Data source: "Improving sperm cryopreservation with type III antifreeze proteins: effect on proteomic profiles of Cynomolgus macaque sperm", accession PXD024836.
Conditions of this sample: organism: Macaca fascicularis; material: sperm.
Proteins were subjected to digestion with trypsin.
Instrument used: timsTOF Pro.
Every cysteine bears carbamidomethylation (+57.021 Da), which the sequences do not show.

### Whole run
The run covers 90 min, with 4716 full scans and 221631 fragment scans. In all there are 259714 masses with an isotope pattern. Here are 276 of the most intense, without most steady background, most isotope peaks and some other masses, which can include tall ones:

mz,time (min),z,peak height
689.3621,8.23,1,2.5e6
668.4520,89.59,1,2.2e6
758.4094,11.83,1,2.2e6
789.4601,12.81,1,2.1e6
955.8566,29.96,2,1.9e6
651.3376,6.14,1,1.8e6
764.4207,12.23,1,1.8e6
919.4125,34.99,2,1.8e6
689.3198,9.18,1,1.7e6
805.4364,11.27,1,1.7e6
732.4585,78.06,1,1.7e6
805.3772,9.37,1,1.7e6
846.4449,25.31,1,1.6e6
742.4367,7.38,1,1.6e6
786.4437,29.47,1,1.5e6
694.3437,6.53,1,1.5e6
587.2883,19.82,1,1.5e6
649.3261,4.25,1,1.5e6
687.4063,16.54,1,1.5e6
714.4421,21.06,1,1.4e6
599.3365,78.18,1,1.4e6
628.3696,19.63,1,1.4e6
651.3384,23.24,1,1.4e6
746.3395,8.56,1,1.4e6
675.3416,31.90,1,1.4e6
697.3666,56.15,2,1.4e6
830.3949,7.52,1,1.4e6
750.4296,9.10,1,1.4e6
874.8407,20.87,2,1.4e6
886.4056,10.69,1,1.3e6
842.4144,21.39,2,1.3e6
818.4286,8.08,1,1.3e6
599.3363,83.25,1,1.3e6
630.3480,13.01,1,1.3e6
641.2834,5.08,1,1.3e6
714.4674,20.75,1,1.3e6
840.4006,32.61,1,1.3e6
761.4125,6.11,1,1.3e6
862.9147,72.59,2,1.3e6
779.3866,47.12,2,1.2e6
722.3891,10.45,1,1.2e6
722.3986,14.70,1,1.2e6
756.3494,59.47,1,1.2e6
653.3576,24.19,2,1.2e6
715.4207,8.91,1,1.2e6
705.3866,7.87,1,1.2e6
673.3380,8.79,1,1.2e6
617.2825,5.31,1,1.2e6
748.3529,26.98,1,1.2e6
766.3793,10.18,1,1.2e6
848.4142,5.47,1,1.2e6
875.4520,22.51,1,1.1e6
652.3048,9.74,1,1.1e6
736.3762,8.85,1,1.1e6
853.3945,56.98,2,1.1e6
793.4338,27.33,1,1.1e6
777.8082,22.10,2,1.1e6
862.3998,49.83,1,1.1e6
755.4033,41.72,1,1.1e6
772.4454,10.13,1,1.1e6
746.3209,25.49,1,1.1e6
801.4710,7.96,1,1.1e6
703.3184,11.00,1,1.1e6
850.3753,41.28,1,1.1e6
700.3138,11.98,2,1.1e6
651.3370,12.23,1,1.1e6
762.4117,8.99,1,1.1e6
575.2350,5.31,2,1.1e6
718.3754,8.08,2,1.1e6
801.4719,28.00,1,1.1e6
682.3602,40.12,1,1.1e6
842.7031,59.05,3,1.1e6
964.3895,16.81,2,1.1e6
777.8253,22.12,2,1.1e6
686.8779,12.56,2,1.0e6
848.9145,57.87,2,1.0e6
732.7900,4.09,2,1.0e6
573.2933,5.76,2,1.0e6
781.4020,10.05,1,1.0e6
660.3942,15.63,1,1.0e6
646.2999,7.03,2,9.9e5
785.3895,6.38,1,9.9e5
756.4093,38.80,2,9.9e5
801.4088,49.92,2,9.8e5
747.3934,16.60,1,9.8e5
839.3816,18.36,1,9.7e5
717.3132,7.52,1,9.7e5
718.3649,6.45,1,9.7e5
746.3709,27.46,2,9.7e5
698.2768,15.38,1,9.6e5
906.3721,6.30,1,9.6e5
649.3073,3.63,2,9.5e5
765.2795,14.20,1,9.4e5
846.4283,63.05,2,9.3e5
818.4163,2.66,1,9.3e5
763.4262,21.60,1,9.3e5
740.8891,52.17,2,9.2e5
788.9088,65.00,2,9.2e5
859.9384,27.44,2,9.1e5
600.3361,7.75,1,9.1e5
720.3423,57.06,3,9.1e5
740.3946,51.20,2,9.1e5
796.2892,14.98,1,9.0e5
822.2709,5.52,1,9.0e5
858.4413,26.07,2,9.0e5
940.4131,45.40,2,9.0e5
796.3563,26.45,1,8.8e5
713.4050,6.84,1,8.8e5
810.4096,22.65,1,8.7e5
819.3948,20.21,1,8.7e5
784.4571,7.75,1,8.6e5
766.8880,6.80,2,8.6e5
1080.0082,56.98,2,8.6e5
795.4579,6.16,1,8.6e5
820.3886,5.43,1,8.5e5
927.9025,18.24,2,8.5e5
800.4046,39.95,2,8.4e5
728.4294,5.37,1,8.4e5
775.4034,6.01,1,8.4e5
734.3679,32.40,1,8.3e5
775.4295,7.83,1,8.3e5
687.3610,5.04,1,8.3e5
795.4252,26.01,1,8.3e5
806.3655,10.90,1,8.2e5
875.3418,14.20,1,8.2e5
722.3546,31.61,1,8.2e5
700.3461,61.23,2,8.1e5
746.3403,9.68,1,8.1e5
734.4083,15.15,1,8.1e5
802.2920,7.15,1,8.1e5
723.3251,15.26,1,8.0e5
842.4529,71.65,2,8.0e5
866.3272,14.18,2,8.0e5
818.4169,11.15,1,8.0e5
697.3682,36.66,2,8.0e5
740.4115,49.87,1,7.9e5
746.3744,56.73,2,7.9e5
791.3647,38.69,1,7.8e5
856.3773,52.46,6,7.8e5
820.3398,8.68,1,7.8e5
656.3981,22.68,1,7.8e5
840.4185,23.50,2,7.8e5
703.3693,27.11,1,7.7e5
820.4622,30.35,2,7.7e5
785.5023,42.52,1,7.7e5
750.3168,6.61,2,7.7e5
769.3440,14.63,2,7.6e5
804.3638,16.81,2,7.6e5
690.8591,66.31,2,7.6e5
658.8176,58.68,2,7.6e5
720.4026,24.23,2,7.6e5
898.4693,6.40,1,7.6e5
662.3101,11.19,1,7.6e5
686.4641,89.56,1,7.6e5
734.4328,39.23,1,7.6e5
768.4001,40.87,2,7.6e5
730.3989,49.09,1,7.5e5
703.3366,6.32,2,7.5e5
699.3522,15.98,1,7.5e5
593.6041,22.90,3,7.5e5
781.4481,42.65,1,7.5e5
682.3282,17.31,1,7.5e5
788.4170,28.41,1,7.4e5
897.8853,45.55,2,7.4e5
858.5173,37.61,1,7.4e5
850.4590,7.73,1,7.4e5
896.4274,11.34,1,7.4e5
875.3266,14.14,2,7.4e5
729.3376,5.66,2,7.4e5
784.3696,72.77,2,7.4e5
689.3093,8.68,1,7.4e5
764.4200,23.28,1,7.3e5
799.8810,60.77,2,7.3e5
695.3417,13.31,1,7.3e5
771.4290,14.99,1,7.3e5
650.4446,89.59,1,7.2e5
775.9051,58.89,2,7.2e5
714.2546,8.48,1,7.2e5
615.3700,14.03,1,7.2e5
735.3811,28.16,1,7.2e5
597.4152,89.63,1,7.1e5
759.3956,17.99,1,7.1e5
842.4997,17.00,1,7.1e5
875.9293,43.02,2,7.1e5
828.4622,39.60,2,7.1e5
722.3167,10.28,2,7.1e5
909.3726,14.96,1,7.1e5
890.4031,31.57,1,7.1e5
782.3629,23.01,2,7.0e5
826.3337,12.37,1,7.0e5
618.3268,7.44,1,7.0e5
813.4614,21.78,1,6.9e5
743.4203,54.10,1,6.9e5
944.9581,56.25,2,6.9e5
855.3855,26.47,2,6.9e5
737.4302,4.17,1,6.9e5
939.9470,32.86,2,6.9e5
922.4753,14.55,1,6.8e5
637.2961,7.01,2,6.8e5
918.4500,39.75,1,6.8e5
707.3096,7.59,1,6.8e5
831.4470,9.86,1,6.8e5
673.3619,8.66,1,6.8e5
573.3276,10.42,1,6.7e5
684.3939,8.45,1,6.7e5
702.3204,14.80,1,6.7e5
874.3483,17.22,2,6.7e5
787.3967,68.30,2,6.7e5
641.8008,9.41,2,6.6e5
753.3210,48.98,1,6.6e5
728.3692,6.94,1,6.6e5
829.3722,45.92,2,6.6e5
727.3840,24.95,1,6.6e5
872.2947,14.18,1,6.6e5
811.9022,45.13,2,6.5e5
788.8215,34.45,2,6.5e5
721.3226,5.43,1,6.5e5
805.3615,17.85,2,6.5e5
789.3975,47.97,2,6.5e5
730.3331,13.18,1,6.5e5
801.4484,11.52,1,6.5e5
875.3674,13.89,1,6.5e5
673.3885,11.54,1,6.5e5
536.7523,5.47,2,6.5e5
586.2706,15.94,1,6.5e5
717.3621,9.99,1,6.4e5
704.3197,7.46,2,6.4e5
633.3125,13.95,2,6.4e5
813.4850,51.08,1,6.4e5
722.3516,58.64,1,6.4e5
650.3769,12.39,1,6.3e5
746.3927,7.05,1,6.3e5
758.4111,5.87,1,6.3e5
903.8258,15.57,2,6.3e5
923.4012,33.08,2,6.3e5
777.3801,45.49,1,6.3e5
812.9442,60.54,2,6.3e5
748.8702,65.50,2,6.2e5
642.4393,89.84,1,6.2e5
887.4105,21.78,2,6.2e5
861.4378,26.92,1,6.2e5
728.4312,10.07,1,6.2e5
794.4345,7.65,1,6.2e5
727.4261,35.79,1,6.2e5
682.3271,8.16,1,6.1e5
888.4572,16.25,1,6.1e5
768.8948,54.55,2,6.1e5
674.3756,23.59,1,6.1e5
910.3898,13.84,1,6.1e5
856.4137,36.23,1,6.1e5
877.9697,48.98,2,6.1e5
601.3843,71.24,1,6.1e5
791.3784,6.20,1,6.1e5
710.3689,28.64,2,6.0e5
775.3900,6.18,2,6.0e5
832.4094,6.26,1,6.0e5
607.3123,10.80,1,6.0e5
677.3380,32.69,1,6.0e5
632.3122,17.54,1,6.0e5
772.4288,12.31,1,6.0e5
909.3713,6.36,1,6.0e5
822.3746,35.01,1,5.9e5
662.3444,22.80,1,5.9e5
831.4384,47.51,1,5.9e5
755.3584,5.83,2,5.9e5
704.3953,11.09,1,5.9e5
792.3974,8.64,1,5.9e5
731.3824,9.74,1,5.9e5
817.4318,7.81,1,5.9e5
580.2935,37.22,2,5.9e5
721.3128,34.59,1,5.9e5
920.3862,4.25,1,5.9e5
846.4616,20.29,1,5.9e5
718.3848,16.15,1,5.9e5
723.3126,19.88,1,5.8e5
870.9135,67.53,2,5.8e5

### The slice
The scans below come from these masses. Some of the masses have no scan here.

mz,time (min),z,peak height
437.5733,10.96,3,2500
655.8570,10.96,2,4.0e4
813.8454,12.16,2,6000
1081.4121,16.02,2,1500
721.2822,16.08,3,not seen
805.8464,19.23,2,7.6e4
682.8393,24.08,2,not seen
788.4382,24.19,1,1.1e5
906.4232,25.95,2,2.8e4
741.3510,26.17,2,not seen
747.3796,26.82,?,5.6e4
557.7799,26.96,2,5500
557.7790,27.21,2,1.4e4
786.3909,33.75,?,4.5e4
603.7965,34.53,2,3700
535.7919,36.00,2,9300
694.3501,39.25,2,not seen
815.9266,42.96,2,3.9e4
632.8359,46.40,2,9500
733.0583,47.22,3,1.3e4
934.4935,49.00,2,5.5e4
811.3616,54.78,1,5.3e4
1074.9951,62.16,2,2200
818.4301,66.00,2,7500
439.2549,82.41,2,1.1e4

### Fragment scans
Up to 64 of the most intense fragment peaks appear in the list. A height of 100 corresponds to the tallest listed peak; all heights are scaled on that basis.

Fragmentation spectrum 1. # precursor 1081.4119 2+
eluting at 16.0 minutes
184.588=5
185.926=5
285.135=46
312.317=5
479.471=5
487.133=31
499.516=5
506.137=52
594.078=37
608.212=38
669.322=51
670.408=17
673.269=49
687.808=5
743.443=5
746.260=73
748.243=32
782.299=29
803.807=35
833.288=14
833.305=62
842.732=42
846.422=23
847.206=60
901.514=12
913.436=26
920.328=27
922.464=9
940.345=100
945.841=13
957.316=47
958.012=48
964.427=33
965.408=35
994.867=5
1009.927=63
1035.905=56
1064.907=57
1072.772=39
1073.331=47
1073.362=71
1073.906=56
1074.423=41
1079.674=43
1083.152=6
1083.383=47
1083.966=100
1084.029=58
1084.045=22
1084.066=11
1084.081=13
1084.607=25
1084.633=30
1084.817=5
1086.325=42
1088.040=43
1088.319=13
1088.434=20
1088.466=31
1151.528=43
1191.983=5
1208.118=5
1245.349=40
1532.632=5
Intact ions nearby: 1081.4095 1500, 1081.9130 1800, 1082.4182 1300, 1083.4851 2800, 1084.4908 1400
ID: FHSDWCSPSNCDEIHDR
Chance of being right: 0.90
Explained peaks: 669.322 (y5); 285.135 (b2); 673.269 (b5); 833.305 (b6); 920.328 (b7)

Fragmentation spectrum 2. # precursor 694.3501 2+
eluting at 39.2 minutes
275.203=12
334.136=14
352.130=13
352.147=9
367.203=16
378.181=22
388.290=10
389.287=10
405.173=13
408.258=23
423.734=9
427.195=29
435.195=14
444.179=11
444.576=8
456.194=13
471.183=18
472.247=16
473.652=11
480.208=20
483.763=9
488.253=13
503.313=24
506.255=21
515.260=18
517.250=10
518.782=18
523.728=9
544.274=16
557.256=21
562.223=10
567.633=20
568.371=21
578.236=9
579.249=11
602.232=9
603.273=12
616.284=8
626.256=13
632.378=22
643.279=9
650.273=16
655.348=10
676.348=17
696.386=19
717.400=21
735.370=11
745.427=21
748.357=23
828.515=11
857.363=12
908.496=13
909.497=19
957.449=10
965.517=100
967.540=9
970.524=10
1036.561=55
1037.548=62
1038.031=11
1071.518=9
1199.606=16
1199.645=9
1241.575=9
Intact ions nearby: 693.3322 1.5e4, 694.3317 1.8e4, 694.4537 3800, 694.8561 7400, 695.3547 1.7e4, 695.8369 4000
ID: TSYAGYIEDLKK
Chance of being right: 0.99
Explained peaks: 275.203 (y2); 388.290 (y3); 503.313 (y4); 745.427 (y6); 908.496 (y7); 965.517 (y8); 1036.561 (y9); 518.782 (y9(2+)); 1199.645 (y10); 352.147 (b3); 480.208 (b5); 643.279 (b6); 1241.575 (b11); 334.136 (b3-H2O); 405.173 (b4-H2O)

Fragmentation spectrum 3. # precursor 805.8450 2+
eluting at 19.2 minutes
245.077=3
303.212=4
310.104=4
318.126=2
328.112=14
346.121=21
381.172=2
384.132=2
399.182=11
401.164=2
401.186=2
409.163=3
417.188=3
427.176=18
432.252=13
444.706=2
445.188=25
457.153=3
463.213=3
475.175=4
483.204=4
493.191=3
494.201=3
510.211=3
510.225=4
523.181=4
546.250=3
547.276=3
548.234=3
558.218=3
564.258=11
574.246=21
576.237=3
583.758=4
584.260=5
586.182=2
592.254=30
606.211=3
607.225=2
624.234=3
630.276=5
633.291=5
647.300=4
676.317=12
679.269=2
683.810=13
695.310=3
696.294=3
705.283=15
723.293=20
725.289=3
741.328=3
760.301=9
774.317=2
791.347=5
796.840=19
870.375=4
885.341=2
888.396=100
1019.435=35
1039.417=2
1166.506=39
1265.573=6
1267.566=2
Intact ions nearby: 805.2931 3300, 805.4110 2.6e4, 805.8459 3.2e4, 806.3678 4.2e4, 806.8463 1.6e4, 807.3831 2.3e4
ID: EDTVFMPDEDERK
Chance of being right: 0.99
Explained peaks: 303.212 (y2); 432.252 (y3); 547.276 (y4); 676.317 (y5); 791.347 (y6); 888.396 (y7); 444.706 (y7(2+)); 1019.435 (y8); 510.225 (y8(2+)); 1166.506 (y9); 583.758 (y9(2+)); 1265.573 (y10); 633.291 (y10(2+)); 683.810 (y11(2+)); 741.328 (y12(2+)); 245.077 (b2); 346.121 (b3); 445.188 (b4); 592.254 (b5); 723.293 (b6); 774.317 (y6-NH3); 870.375 (y7-H2O); 328.112 (b3-H2O); 427.176 (b4-H2O); 574.246 (b5-H2O); 705.283 (b6-H2O); 318.126 (a3); 564.258 (a5); 796.840 (precursor-H2O(2+)); 457.153 (internal-PDED); 463.213 (internal-DTVF); 584.260 (y9(2+)+i)

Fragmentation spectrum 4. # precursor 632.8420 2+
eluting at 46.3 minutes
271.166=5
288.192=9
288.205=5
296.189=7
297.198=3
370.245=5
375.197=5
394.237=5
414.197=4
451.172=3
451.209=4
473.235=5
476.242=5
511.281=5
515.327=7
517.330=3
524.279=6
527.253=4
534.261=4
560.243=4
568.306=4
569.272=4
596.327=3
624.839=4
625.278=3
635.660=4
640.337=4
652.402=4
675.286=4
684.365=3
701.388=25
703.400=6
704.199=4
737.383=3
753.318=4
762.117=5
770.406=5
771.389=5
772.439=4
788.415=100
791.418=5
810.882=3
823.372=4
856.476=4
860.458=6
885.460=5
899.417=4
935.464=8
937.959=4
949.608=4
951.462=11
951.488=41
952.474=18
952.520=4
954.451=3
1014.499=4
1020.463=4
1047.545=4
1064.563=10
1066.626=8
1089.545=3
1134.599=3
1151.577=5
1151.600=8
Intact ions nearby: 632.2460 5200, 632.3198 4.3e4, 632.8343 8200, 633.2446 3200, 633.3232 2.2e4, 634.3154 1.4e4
ID: LSLYSGENLLR
Chance of being right: 0.99
Explained peaks: 288.205 (y2); 515.327 (y4); 701.388 (y6); 788.415 (y7); 951.488 (y8); 476.242 (y8(2+)); 1064.563 (y9); 1151.600 (y10); 684.365 (y6-NH3); 770.406 (y7-H2O); 771.389 (y7-NH3); 1047.545 (y9-NH3); 524.279 (y9-NH3(2+)); 1134.599 (y10-NH3); 296.189 (b3-H2O); 414.197 (internal-GENL)

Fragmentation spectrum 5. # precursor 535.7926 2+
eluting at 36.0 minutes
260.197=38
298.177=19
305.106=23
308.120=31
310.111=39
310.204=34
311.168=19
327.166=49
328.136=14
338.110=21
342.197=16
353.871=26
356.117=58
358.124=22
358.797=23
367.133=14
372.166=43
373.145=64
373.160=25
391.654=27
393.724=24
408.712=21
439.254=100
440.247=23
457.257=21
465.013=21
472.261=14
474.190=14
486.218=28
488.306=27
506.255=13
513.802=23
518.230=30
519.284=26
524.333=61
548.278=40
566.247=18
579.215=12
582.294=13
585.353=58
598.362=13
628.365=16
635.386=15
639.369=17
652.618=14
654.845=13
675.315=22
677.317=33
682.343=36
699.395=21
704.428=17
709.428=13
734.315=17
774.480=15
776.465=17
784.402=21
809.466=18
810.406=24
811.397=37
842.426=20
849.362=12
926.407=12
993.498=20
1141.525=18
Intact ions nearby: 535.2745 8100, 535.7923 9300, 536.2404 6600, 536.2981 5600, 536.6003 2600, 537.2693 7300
ID: FN[Ammonia-loss]QLPVELK
Chance of being right: 0.40
Other candidates: FNQ[Ammonia-loss]LPVELK (0.25); other (0.35)
The peaks do not settle the modification site.
Explained peaks (best match): 260.197 (y2); 488.306 (y4); 585.353 (y5); 373.145 (b3); 682.343 (b6); 811.397 (b7); 809.466 (y7-NH3); 356.117 (b3-NH3); 566.247 (b5-NH3); 342.197 (internal-VEL); 439.254 (internal-LPVE)

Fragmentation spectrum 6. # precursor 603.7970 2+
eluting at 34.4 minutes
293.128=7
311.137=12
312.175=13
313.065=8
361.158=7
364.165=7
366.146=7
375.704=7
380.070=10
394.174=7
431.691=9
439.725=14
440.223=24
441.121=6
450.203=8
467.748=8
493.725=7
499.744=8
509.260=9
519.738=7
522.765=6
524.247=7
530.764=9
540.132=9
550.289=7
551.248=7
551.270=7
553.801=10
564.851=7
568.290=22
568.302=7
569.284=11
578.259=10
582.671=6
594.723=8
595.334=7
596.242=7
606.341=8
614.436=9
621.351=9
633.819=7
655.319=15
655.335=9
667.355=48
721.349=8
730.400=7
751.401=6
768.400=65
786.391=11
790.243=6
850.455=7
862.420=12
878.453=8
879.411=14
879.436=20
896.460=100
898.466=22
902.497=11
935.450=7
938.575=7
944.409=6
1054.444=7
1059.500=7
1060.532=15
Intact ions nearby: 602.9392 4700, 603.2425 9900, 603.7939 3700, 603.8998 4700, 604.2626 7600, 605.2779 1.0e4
ID: FYQTVQQHR
Chance of being right: 0.99
Explained peaks: 312.175 (y2); 568.290 (y4); 667.355 (y5); 768.400 (y6); 896.460 (y7); 311.137 (b2); 551.270 (y4-NH3); 375.704 (y6-H2O(2+)); 878.453 (y7-H2O); 879.436 (y7-NH3); 439.725 (y7-H2O(2+)); 440.223 (y7-NH3(2+)); 293.128 (b2-H2O)

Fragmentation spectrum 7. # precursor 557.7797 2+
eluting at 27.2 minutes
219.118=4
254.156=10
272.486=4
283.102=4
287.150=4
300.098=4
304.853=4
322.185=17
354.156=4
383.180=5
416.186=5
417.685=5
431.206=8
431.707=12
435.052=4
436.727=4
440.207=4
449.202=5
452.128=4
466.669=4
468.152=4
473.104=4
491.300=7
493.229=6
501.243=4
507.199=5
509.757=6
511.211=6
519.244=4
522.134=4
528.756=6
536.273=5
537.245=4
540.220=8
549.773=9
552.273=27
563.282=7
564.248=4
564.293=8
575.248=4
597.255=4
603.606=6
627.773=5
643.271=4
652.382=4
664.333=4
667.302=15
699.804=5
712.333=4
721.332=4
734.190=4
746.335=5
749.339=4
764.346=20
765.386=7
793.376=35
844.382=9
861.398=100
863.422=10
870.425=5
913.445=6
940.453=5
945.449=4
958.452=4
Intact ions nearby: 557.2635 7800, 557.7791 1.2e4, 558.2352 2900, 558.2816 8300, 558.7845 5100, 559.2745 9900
ID: PRPPDTEFR
Chance of being right: 0.99
Explained peaks: 322.185 (y2); 552.273 (y4); 667.302 (y5); 764.346 (y6); 861.398 (y7); 431.206 (y7(2+)); 254.156 (b2); 563.282 (b5); 664.333 (b6); 793.376 (b7); 940.453 (b8); 746.335 (y6-H2O); 844.382 (y7-NH3); 765.386 (a7)

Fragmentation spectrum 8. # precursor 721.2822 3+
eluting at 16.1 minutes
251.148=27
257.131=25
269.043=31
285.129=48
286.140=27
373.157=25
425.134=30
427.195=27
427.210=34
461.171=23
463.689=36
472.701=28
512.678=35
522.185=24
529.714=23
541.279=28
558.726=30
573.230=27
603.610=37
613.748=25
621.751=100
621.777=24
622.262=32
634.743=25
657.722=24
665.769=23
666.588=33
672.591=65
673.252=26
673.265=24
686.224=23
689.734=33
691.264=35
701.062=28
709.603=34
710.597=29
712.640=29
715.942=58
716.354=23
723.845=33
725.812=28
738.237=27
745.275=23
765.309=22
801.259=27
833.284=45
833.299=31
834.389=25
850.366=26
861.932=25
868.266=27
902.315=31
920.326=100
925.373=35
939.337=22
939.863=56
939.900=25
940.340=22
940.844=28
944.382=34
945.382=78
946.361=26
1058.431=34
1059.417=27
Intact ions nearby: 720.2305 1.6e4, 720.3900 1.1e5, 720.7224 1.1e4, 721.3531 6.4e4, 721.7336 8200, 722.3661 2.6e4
The same neutral mass as scan 1, in a different charge state and at about the same time. Recurring here: that scan's b2, b5, b6 and b7.
ID: FHSDWCSPSNCDEIHDR
Chance of being right: 0.99
Explained peaks: 427.210 (y3); 944.382 (y7); 472.701 (y7(2+)); 1058.431 (y8); 529.714 (y8(2+)); 573.230 (y9(2+)); 621.751 (y10(2+)); 745.275 (y12(2+)); 939.337 (y15(2+)); 285.129 (b2); 673.265 (b5); 833.299 (b6); 920.326 (b7); 689.734 (b11(2+)); 463.689 (y7-H2O(2+)); 902.315 (b7-H2O); 738.237 (b12-H2O(2+))

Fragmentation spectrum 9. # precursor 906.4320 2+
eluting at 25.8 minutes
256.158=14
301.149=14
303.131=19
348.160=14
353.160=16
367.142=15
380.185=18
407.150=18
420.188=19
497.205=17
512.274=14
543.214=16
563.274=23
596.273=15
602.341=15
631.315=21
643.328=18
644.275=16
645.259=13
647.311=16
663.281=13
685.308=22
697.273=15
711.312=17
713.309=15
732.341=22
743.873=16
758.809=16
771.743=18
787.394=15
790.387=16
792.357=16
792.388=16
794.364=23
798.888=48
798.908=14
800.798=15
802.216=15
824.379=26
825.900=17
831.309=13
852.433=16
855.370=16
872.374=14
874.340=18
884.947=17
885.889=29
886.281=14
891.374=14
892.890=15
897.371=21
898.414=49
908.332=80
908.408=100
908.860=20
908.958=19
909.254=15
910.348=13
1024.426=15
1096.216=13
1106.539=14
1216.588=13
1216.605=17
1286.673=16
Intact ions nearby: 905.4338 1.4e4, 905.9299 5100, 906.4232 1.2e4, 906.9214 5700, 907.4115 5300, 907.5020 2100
ID: SQHSGVDICINNAGLAR
Chance of being right: 0.55
Other candidates: other (0.45)
Explained peaks: 1216.605 (y11); 798.908 (y15(2+)); 353.160 (b3); 497.205 (b5); 596.273 (b6); 711.312 (b7); 824.379 (b8); 790.387 (y15-NH3(2+))

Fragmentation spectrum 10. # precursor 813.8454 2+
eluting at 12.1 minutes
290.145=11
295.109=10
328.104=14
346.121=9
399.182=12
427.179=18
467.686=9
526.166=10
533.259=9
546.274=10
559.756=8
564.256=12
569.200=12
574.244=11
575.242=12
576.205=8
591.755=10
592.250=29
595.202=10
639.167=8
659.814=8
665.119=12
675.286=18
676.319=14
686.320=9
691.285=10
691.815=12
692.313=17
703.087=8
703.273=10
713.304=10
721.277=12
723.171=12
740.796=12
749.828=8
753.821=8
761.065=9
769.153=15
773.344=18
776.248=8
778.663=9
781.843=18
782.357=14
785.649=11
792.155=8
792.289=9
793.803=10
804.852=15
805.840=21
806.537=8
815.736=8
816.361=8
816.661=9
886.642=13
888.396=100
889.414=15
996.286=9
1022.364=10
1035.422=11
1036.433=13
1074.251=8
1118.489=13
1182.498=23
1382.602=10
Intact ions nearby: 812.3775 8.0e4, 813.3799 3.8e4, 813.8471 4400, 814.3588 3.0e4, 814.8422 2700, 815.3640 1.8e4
Relative to scan 3, the neutral mass is about 16.00 Da heavier. The peaks in common include that scan's b3, b5, y5 and y7. Moved by the same mass, divided by the ion's charge: scan 3's y8 to 1035.422, y9 to 1182.498, y9(2+) to 591.755, y11(2+) to 691.815.
ID: EDTVFM[Oxidation]PDEDERK
Chance of being right: 0.99
Explained peaks: 676.319 (y5); 888.396 (y7); 1035.422 (y8); 1182.498 (y9); 591.755 (y9(2+)); 1382.602 (y11); 691.815 (y11(2+)); 346.121 (b3); 592.250 (b5); 740.796 (b12(2+)); 773.344 (y6-H2O); 559.756 (y9-CH4SO(2+)); 659.814 (y11-CH4SO(2+)); 328.104 (b3-H2O); 427.179 (b4-H2O); 574.244 (b5-H2O); 721.277 (b6-H2O); 781.843 (precursor-CH4SO(2+)); 804.852 (precursor-H2O(2+)); 692.313 (y11(2+)+i); 1036.433 (y8+i)

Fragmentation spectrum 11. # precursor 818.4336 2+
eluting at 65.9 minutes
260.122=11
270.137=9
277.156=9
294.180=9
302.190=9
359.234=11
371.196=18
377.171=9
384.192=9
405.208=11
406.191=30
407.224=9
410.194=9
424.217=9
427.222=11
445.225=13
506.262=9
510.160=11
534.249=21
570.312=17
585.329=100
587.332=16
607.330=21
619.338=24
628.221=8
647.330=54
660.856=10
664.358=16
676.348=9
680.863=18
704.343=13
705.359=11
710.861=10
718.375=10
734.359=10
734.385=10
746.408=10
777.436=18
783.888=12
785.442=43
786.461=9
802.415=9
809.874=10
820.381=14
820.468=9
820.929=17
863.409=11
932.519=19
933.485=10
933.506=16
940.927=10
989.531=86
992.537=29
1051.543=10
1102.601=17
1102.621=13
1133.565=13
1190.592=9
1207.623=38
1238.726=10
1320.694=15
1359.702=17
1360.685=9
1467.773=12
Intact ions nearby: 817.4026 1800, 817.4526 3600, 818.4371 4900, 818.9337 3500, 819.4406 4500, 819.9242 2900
ID: YLEQLGFTVPELAR
Chance of being right: 0.99
Explained peaks: 359.234 (y3); 585.329 (y5); 785.442 (y7); 932.519 (y8); 989.531 (y9); 1102.621 (y10); 1359.702 (y12); 277.156 (b2); 406.191 (b3); 534.249 (b4); 647.330 (b5); 704.343 (b6); 1051.543 (b9); 607.330 (y11-NH3(2+)); 619.338 (a5); 405.208 (internal-GFTV)

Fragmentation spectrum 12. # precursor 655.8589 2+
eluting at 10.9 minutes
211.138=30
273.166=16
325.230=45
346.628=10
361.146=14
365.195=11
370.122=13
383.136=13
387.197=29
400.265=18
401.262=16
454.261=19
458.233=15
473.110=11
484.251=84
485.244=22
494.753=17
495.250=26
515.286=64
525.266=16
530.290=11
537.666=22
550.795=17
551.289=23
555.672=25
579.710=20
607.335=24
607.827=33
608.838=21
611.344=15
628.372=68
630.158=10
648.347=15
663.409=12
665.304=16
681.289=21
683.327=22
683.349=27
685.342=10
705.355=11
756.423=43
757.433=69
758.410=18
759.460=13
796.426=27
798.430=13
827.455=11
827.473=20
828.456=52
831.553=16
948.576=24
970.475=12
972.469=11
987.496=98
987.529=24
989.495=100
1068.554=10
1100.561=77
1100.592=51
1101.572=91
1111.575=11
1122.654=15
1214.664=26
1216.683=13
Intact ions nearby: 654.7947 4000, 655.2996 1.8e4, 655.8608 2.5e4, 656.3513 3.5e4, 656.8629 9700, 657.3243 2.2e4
ID: PLLCAQIDKPR
Chance of being right: 0.99
Explained peaks: 400.265 (y3); 515.286 (y4); 628.372 (y5); 756.423 (y6); 827.473 (y7); 987.496 (y8); 1100.592 (y9); 550.795 (y9(2+)); 607.335 (y10(2+)); 484.251 (b4); 683.349 (b6); 796.426 (b7); 611.344 (y5-NH3); 970.475 (y8-NH3); 485.244 (y8-H2O(2+)); 454.261 (internal-IDKP)

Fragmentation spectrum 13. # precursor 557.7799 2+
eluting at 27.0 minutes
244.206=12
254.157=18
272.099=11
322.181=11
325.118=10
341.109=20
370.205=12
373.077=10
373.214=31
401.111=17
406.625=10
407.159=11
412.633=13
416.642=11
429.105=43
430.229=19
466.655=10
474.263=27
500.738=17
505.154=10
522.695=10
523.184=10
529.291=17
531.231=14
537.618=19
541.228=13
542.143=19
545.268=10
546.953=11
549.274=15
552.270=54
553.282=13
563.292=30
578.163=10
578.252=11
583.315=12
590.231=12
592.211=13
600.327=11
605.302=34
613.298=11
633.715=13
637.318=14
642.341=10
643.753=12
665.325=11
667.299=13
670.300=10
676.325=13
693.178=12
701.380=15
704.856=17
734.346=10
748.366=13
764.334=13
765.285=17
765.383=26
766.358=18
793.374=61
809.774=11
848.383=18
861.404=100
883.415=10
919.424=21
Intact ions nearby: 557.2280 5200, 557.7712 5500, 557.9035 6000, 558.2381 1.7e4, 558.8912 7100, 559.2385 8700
Same precursor as scan 7 and at about the same time. Recurring here: scan 7's b2, b5, b7, y2, y4, y5, y6 and y7.
ID: PRPPDTEFR
Chance of being right: 0.90
Explained peaks: 322.181 (y2); 552.270 (y4); 667.299 (y5); 764.334 (y6); 861.404 (y7); 254.157 (b2); 563.292 (b5); 793.374 (b7); 500.738 (y8-NH3(2+)); 545.268 (b5-H2O); 765.383 (a7); 549.274 (precursor-NH3(2+))

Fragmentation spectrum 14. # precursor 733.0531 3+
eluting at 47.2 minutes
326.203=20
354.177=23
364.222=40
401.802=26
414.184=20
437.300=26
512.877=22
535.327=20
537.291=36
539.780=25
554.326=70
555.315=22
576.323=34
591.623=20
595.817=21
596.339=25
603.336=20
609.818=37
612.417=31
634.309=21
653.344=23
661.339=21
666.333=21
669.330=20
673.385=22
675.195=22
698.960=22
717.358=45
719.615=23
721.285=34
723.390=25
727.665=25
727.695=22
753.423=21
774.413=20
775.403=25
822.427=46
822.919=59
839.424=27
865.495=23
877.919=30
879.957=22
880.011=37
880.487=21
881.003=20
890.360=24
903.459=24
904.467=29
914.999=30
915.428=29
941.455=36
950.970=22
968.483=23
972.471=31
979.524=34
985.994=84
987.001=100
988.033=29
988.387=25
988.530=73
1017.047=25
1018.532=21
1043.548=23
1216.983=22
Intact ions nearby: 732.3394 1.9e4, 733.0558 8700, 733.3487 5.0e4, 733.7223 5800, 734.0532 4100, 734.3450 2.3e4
ID: LLAQQPLPVHQPHSLVSEGF
Chance of being right: 0.85
Other candidates: other (0.15)
Explained peaks: 972.471 (y9); 717.358 (y13(2+)); 822.427 (y15(2+)); 985.994 (y18(2+)); 554.326 (b5); 988.033 (b18(2+)); 537.291 (b5-NH3); 914.999 (b17-NH3(2+)); 979.524 (b18-NH3(2+)); 354.177 (internal-QQP)

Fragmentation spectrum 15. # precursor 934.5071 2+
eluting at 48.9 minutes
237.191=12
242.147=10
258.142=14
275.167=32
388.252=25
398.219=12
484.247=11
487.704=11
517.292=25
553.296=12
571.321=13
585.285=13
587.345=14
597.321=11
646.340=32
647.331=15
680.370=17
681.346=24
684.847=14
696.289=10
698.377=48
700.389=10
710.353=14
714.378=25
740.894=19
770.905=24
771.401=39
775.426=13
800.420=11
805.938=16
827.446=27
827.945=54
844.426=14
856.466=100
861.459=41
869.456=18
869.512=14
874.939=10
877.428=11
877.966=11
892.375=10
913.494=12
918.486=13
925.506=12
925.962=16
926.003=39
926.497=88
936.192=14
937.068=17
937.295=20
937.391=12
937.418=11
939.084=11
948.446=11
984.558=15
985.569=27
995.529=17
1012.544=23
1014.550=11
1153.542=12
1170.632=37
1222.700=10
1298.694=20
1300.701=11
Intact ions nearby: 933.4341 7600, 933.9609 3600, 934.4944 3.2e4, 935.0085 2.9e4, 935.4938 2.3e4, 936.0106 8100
ID: ITINQQWKPIEELQK
Chance of being right: 0.99
Explained peaks: 275.167 (y2); 388.252 (y3); 517.292 (y4); 646.340 (y5); 856.466 (y7); 984.558 (y8); 1170.632 (y9); 1298.694 (y10); 770.905 (y12(2+)); 827.446 (y13(2+)); 877.966 (y14(2+)); 698.377 (b6); 1012.544 (b8); 1222.700 (b10); 740.894 (b12(2+)); 861.459 (b14(2+)); 258.142 (y2-NH3); 869.456 (y14-NH3(2+)); 553.296 (b5-NH3); 680.370 (b6-H2O); 681.346 (b6-NH3); 995.529 (b8-NH3); 925.506 (precursor-H2O(2+)); 926.003 (precursor-NH3(2+)); 242.147 (internal-LQ); 484.247 (internal-INQQ); 771.401 (y12(2+)+i); 827.945 (y13(2+)+i)

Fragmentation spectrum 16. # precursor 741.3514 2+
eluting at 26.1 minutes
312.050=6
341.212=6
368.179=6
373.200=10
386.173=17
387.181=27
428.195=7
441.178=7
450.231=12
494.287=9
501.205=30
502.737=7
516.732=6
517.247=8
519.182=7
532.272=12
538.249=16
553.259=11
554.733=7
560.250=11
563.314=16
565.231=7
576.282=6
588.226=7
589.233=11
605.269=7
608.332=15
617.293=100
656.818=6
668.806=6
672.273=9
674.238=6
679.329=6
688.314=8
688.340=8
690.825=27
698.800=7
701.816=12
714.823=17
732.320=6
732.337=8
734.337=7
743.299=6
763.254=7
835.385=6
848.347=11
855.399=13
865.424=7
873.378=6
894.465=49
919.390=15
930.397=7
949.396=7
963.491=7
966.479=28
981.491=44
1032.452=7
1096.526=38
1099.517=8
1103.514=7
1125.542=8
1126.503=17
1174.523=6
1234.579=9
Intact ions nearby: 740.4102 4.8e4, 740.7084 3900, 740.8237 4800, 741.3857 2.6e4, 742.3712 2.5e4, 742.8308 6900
ID: TFHDSPYALAMTK
Chance of being right: 0.99
Explained peaks: 450.231 (y4); 563.314 (y5); 894.465 (y8); 981.491 (y9); 1096.526 (y10); 617.293 (y11(2+)); 690.825 (y12(2+)); 386.173 (b3); 501.205 (b4); 588.226 (b5); 848.347 (b7); 919.390 (b8); 1032.452 (b9); 516.732 (b9(2+)); 1103.514 (b10); 963.491 (y9-H2O); 732.337 (precursor-H2O(2+))

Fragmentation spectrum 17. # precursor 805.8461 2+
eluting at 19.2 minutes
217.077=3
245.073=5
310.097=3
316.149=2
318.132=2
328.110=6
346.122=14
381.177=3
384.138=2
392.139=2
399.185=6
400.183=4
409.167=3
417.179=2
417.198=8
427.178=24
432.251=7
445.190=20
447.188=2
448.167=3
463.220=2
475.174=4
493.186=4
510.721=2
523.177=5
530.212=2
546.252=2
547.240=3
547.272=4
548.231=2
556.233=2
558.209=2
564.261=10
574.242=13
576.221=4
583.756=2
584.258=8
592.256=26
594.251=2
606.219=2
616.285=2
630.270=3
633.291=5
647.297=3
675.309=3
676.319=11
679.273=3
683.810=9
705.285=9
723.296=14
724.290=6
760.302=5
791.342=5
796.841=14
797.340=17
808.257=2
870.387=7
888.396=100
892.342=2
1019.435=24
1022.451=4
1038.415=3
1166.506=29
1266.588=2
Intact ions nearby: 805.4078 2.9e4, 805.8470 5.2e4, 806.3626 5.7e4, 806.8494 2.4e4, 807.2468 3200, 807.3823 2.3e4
Same precursor as scan 3 and at about the same time. Recurring here: that scan's y5, y6, y7, y8, y9, y9(2+), y10(2+) and y11(2+).
ID: EDTVFMPDEDERK
Chance of being right: 0.99
Explained peaks: 432.251 (y3); 547.272 (y4); 676.319 (y5); 791.342 (y6); 888.396 (y7); 1019.435 (y8); 1166.506 (y9); 583.756 (y9(2+)); 633.291 (y10(2+)); 683.810 (y11(2+)); 245.073 (b2); 346.122 (b3); 445.190 (b4); 592.256 (b5); 723.296 (b6); 870.387 (y7-H2O); 328.110 (b3-H2O); 427.178 (b4-H2O); 574.242 (b5-H2O); 705.285 (b6-H2O); 217.077 (a2); 564.261 (a5); 796.841 (precursor-H2O(2+)); 797.340 (precursor-NH3(2+)); 316.149 (internal-DTV); 530.212 (internal-EDER)

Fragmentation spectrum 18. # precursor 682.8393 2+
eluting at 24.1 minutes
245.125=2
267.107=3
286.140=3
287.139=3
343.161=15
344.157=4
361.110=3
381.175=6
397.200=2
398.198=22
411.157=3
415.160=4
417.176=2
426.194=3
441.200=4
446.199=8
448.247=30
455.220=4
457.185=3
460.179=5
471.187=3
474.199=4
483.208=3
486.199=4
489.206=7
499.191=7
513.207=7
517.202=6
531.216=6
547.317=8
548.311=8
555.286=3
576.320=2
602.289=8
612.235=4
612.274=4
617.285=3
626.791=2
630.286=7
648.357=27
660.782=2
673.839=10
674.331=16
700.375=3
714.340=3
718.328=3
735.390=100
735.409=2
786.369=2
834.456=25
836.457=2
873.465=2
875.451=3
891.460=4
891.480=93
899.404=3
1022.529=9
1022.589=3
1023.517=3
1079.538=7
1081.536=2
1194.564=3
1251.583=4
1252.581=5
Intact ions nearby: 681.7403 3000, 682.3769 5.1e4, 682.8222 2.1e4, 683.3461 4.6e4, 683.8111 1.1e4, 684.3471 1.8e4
ID: LGDGMGVSTVTATR
Chance of being right: 0.99
Explained peaks: 448.247 (y4); 547.317 (y5); 648.357 (y6); 735.390 (y7); 834.456 (y8); 891.480 (y9); 1022.529 (y10); 1079.538 (y11); 1194.564 (y12); 1251.583 (y13); 286.140 (b3); 343.161 (b4); 474.199 (b5); 531.216 (b6); 630.286 (b7); 873.465 (y9-H2O); 617.285 (y13-H2O(2+)); 513.207 (b6-H2O); 612.274 (b7-H2O); 899.404 (b10-H2O); 446.199 (a5); 602.289 (a7); 673.839 (precursor-H2O(2+)); 674.331 (precursor-NH3(2+)); 1252.581 (y13+i)

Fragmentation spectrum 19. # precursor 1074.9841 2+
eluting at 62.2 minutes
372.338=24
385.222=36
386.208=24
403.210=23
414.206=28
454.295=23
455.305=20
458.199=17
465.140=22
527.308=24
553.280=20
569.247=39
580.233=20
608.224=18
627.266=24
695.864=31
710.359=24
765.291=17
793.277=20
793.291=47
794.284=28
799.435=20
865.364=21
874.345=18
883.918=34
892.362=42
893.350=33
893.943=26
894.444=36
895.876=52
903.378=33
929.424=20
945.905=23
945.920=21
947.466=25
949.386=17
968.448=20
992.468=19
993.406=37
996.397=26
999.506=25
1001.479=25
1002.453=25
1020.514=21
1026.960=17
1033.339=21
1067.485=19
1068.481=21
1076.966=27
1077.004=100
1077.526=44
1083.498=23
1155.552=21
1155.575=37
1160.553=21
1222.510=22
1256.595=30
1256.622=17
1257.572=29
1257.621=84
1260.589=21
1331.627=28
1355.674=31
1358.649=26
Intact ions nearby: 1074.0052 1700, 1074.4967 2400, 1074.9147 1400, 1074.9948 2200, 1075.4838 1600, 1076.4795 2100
ID: SDCPFWVTPETCDVPPLK at M+1
Chance of being right: 0.55
Other candidates: other (0.45)
Explained peaks: 454.295 (y4); 1155.575 (y10); 1256.622 (y11); 1355.674 (y12); 793.291 (b6); 892.362 (b7); 993.406 (b8); 874.345 (b7-H2O); 1257.621 (y11+i)

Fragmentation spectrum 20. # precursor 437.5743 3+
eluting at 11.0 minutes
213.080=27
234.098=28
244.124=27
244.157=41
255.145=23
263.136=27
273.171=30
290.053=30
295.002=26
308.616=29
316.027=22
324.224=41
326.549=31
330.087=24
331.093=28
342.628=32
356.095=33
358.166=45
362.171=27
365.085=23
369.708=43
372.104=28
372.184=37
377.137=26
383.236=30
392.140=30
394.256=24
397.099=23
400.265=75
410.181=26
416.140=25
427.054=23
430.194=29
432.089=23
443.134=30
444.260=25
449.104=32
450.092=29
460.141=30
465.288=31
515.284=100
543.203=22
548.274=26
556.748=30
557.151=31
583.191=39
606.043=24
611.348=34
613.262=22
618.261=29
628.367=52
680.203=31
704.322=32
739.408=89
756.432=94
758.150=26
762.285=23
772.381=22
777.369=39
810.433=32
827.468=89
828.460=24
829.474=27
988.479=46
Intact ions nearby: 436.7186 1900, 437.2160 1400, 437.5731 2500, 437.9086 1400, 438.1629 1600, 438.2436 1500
Same neutral mass as scan 12, at another charge and at about the same time. Shared peaks include scan 12's y3, y4, y5, y6 and y7.
ID: PLLCAQIDKPR
Chance of being right: 0.99
Explained peaks: 400.265 (y3); 515.284 (y4); 628.367 (y5); 756.432 (y6); 827.468 (y7); 324.224 (b3); 255.145 (y2-NH3); 383.236 (y3-NH3); 611.348 (y5-NH3); 739.408 (y6-NH3); 369.708 (y6-H2O(2+)); 810.433 (y7-NH3)

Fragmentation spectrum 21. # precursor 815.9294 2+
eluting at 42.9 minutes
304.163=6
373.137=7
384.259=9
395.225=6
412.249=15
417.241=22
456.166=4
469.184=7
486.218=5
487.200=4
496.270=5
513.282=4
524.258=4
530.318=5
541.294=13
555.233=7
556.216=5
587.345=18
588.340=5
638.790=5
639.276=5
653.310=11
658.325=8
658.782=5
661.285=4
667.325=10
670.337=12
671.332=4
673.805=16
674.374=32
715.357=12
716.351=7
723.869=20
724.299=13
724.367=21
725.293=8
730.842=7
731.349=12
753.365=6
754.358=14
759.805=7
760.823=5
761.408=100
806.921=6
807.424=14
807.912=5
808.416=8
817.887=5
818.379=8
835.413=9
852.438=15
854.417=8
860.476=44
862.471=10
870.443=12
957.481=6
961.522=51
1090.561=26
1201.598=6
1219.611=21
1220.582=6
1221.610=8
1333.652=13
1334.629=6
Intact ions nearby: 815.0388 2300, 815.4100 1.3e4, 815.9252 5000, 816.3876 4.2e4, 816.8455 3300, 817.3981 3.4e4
ID: ALLNEETVSSGIIER
Chance of being right: 0.99
Explained peaks: 304.163 (y2); 417.241 (y3); 530.318 (y4); 587.345 (y5); 674.374 (y6); 761.408 (y7); 860.476 (y8); 961.522 (y9); 1090.561 (y10); 1219.611 (y11); 1333.652 (y12); 667.325 (y12(2+)); 723.869 (y13(2+)); 412.249 (b4); 541.294 (b5); 670.337 (b6); 870.443 (b8); 957.481 (b9); 1201.598 (y11-H2O); 658.325 (y12-H2O(2+)); 715.357 (y13-NH3(2+)); 395.225 (b4-NH3); 524.258 (b5-NH3); 653.310 (b6-NH3); 753.365 (b7-H2O); 754.358 (b7-NH3); 852.438 (b8-H2O); 384.259 (a4); 806.921 (precursor-H2O(2+)); 807.424 (precursor-NH3(2+)); 486.218 (internal-LNEE); 724.367 (y13(2+)+i)

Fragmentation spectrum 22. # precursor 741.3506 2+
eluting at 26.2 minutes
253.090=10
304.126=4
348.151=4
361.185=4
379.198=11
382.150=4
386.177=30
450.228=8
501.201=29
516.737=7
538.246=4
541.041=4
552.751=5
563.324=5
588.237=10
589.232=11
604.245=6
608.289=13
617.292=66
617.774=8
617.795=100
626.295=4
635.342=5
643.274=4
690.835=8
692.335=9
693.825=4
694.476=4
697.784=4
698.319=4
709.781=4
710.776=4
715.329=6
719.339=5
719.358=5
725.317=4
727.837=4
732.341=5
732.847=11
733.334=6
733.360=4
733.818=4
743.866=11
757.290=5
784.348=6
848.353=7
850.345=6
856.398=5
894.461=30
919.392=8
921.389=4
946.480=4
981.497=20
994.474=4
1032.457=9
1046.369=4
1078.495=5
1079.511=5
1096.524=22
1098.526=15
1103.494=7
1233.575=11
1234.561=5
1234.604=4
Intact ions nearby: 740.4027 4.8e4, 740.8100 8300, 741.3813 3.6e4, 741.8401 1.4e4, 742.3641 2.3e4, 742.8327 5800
Same precursor as scan 16 and at about the same time. The peaks in common include that scan's b10, y4, y5, y8, y9, y10, y11(2+) and y12(2+).
ID: TFHDSPYALAMTK
Chance of being right: 0.99
Explained peaks: 379.198 (y3); 450.228 (y4); 563.324 (y5); 894.461 (y8); 981.497 (y9); 1096.524 (y10); 1233.575 (y11); 617.292 (y11(2+)); 690.835 (y12(2+)); 386.177 (b3); 501.201 (b4); 588.237 (b5); 848.353 (b7); 919.392 (b8); 1032.457 (b9); 516.737 (b9(2+)); 1103.494 (b10); 1234.561 (b11); 617.774 (b11(2+)); 361.185 (y3-H2O); 1078.495 (y10-H2O); 1079.511 (y10-NH3); 608.289 (y11-H2O(2+)); 732.341 (precursor-H2O(2+)); 732.847 (precursor-NH3(2+)); 253.090 (internal-HD); 348.151 (internal-SPY); 617.795 (y11(2+)+i)

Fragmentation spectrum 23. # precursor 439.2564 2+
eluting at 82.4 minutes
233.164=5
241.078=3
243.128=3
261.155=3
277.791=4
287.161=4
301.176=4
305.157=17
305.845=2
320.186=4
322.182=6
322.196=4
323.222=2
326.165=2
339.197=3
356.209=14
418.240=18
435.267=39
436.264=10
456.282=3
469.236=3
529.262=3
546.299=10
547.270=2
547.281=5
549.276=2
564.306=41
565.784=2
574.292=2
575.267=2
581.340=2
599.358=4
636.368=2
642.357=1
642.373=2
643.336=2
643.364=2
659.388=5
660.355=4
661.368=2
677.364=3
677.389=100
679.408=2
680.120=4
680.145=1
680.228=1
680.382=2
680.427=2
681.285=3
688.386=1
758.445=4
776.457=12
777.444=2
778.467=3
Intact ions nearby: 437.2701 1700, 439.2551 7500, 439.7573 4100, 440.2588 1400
ID: TVLELFR
Chance of being right: 0.99
Explained peaks: 322.182 (y2); 435.267 (y3); 564.306 (y4); 677.389 (y5); 339.197 (y5(2+)); 776.457 (y6); 305.157 (y2-NH3); 418.240 (y3-NH3); 546.299 (y4-H2O); 547.281 (y4-NH3); 660.355 (y5-NH3); 758.445 (y6-H2O); 243.128 (internal-LE); 261.155 (internal-LF)

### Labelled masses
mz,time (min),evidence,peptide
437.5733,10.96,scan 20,PLLCAQIDKPR
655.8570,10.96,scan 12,PLLCAQIDKPR
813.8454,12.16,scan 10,EDTVFM[Oxidation]PDEDERK
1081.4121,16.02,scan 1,FHSDWCSPSNCDEIHDR
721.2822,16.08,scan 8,FHSDWCSPSNCDEIHDR
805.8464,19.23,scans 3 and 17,EDTVFMPDEDERK
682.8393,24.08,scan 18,LGDGMGVSTVTATR
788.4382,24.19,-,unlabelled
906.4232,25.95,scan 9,SQHSGVDICINNAGLAR (uncertain)
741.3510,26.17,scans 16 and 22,TFHDSPYALAMTK
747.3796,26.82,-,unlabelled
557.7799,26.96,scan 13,PRPPDTEFR
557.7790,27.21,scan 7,PRPPDTEFR
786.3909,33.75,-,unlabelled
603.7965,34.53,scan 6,FYQTVQQHR
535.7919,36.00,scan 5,FN[Ammonia-loss]QLPVELK (only a guess)
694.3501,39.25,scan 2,TSYAGYIEDLKK
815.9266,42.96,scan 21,ALLNEETVSSGIIER
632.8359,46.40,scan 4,LSLYSGENLLR
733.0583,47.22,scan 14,LLAQQPLPVHQPHSLVSEGF
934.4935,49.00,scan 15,ITINQQWKPIEELQK
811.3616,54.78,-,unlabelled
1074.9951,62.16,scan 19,SDCPFWVTPETCDVPPLK at M+1 (uncertain)
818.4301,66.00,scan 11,YLEQLGFTVPELAR
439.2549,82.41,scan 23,TVLELFR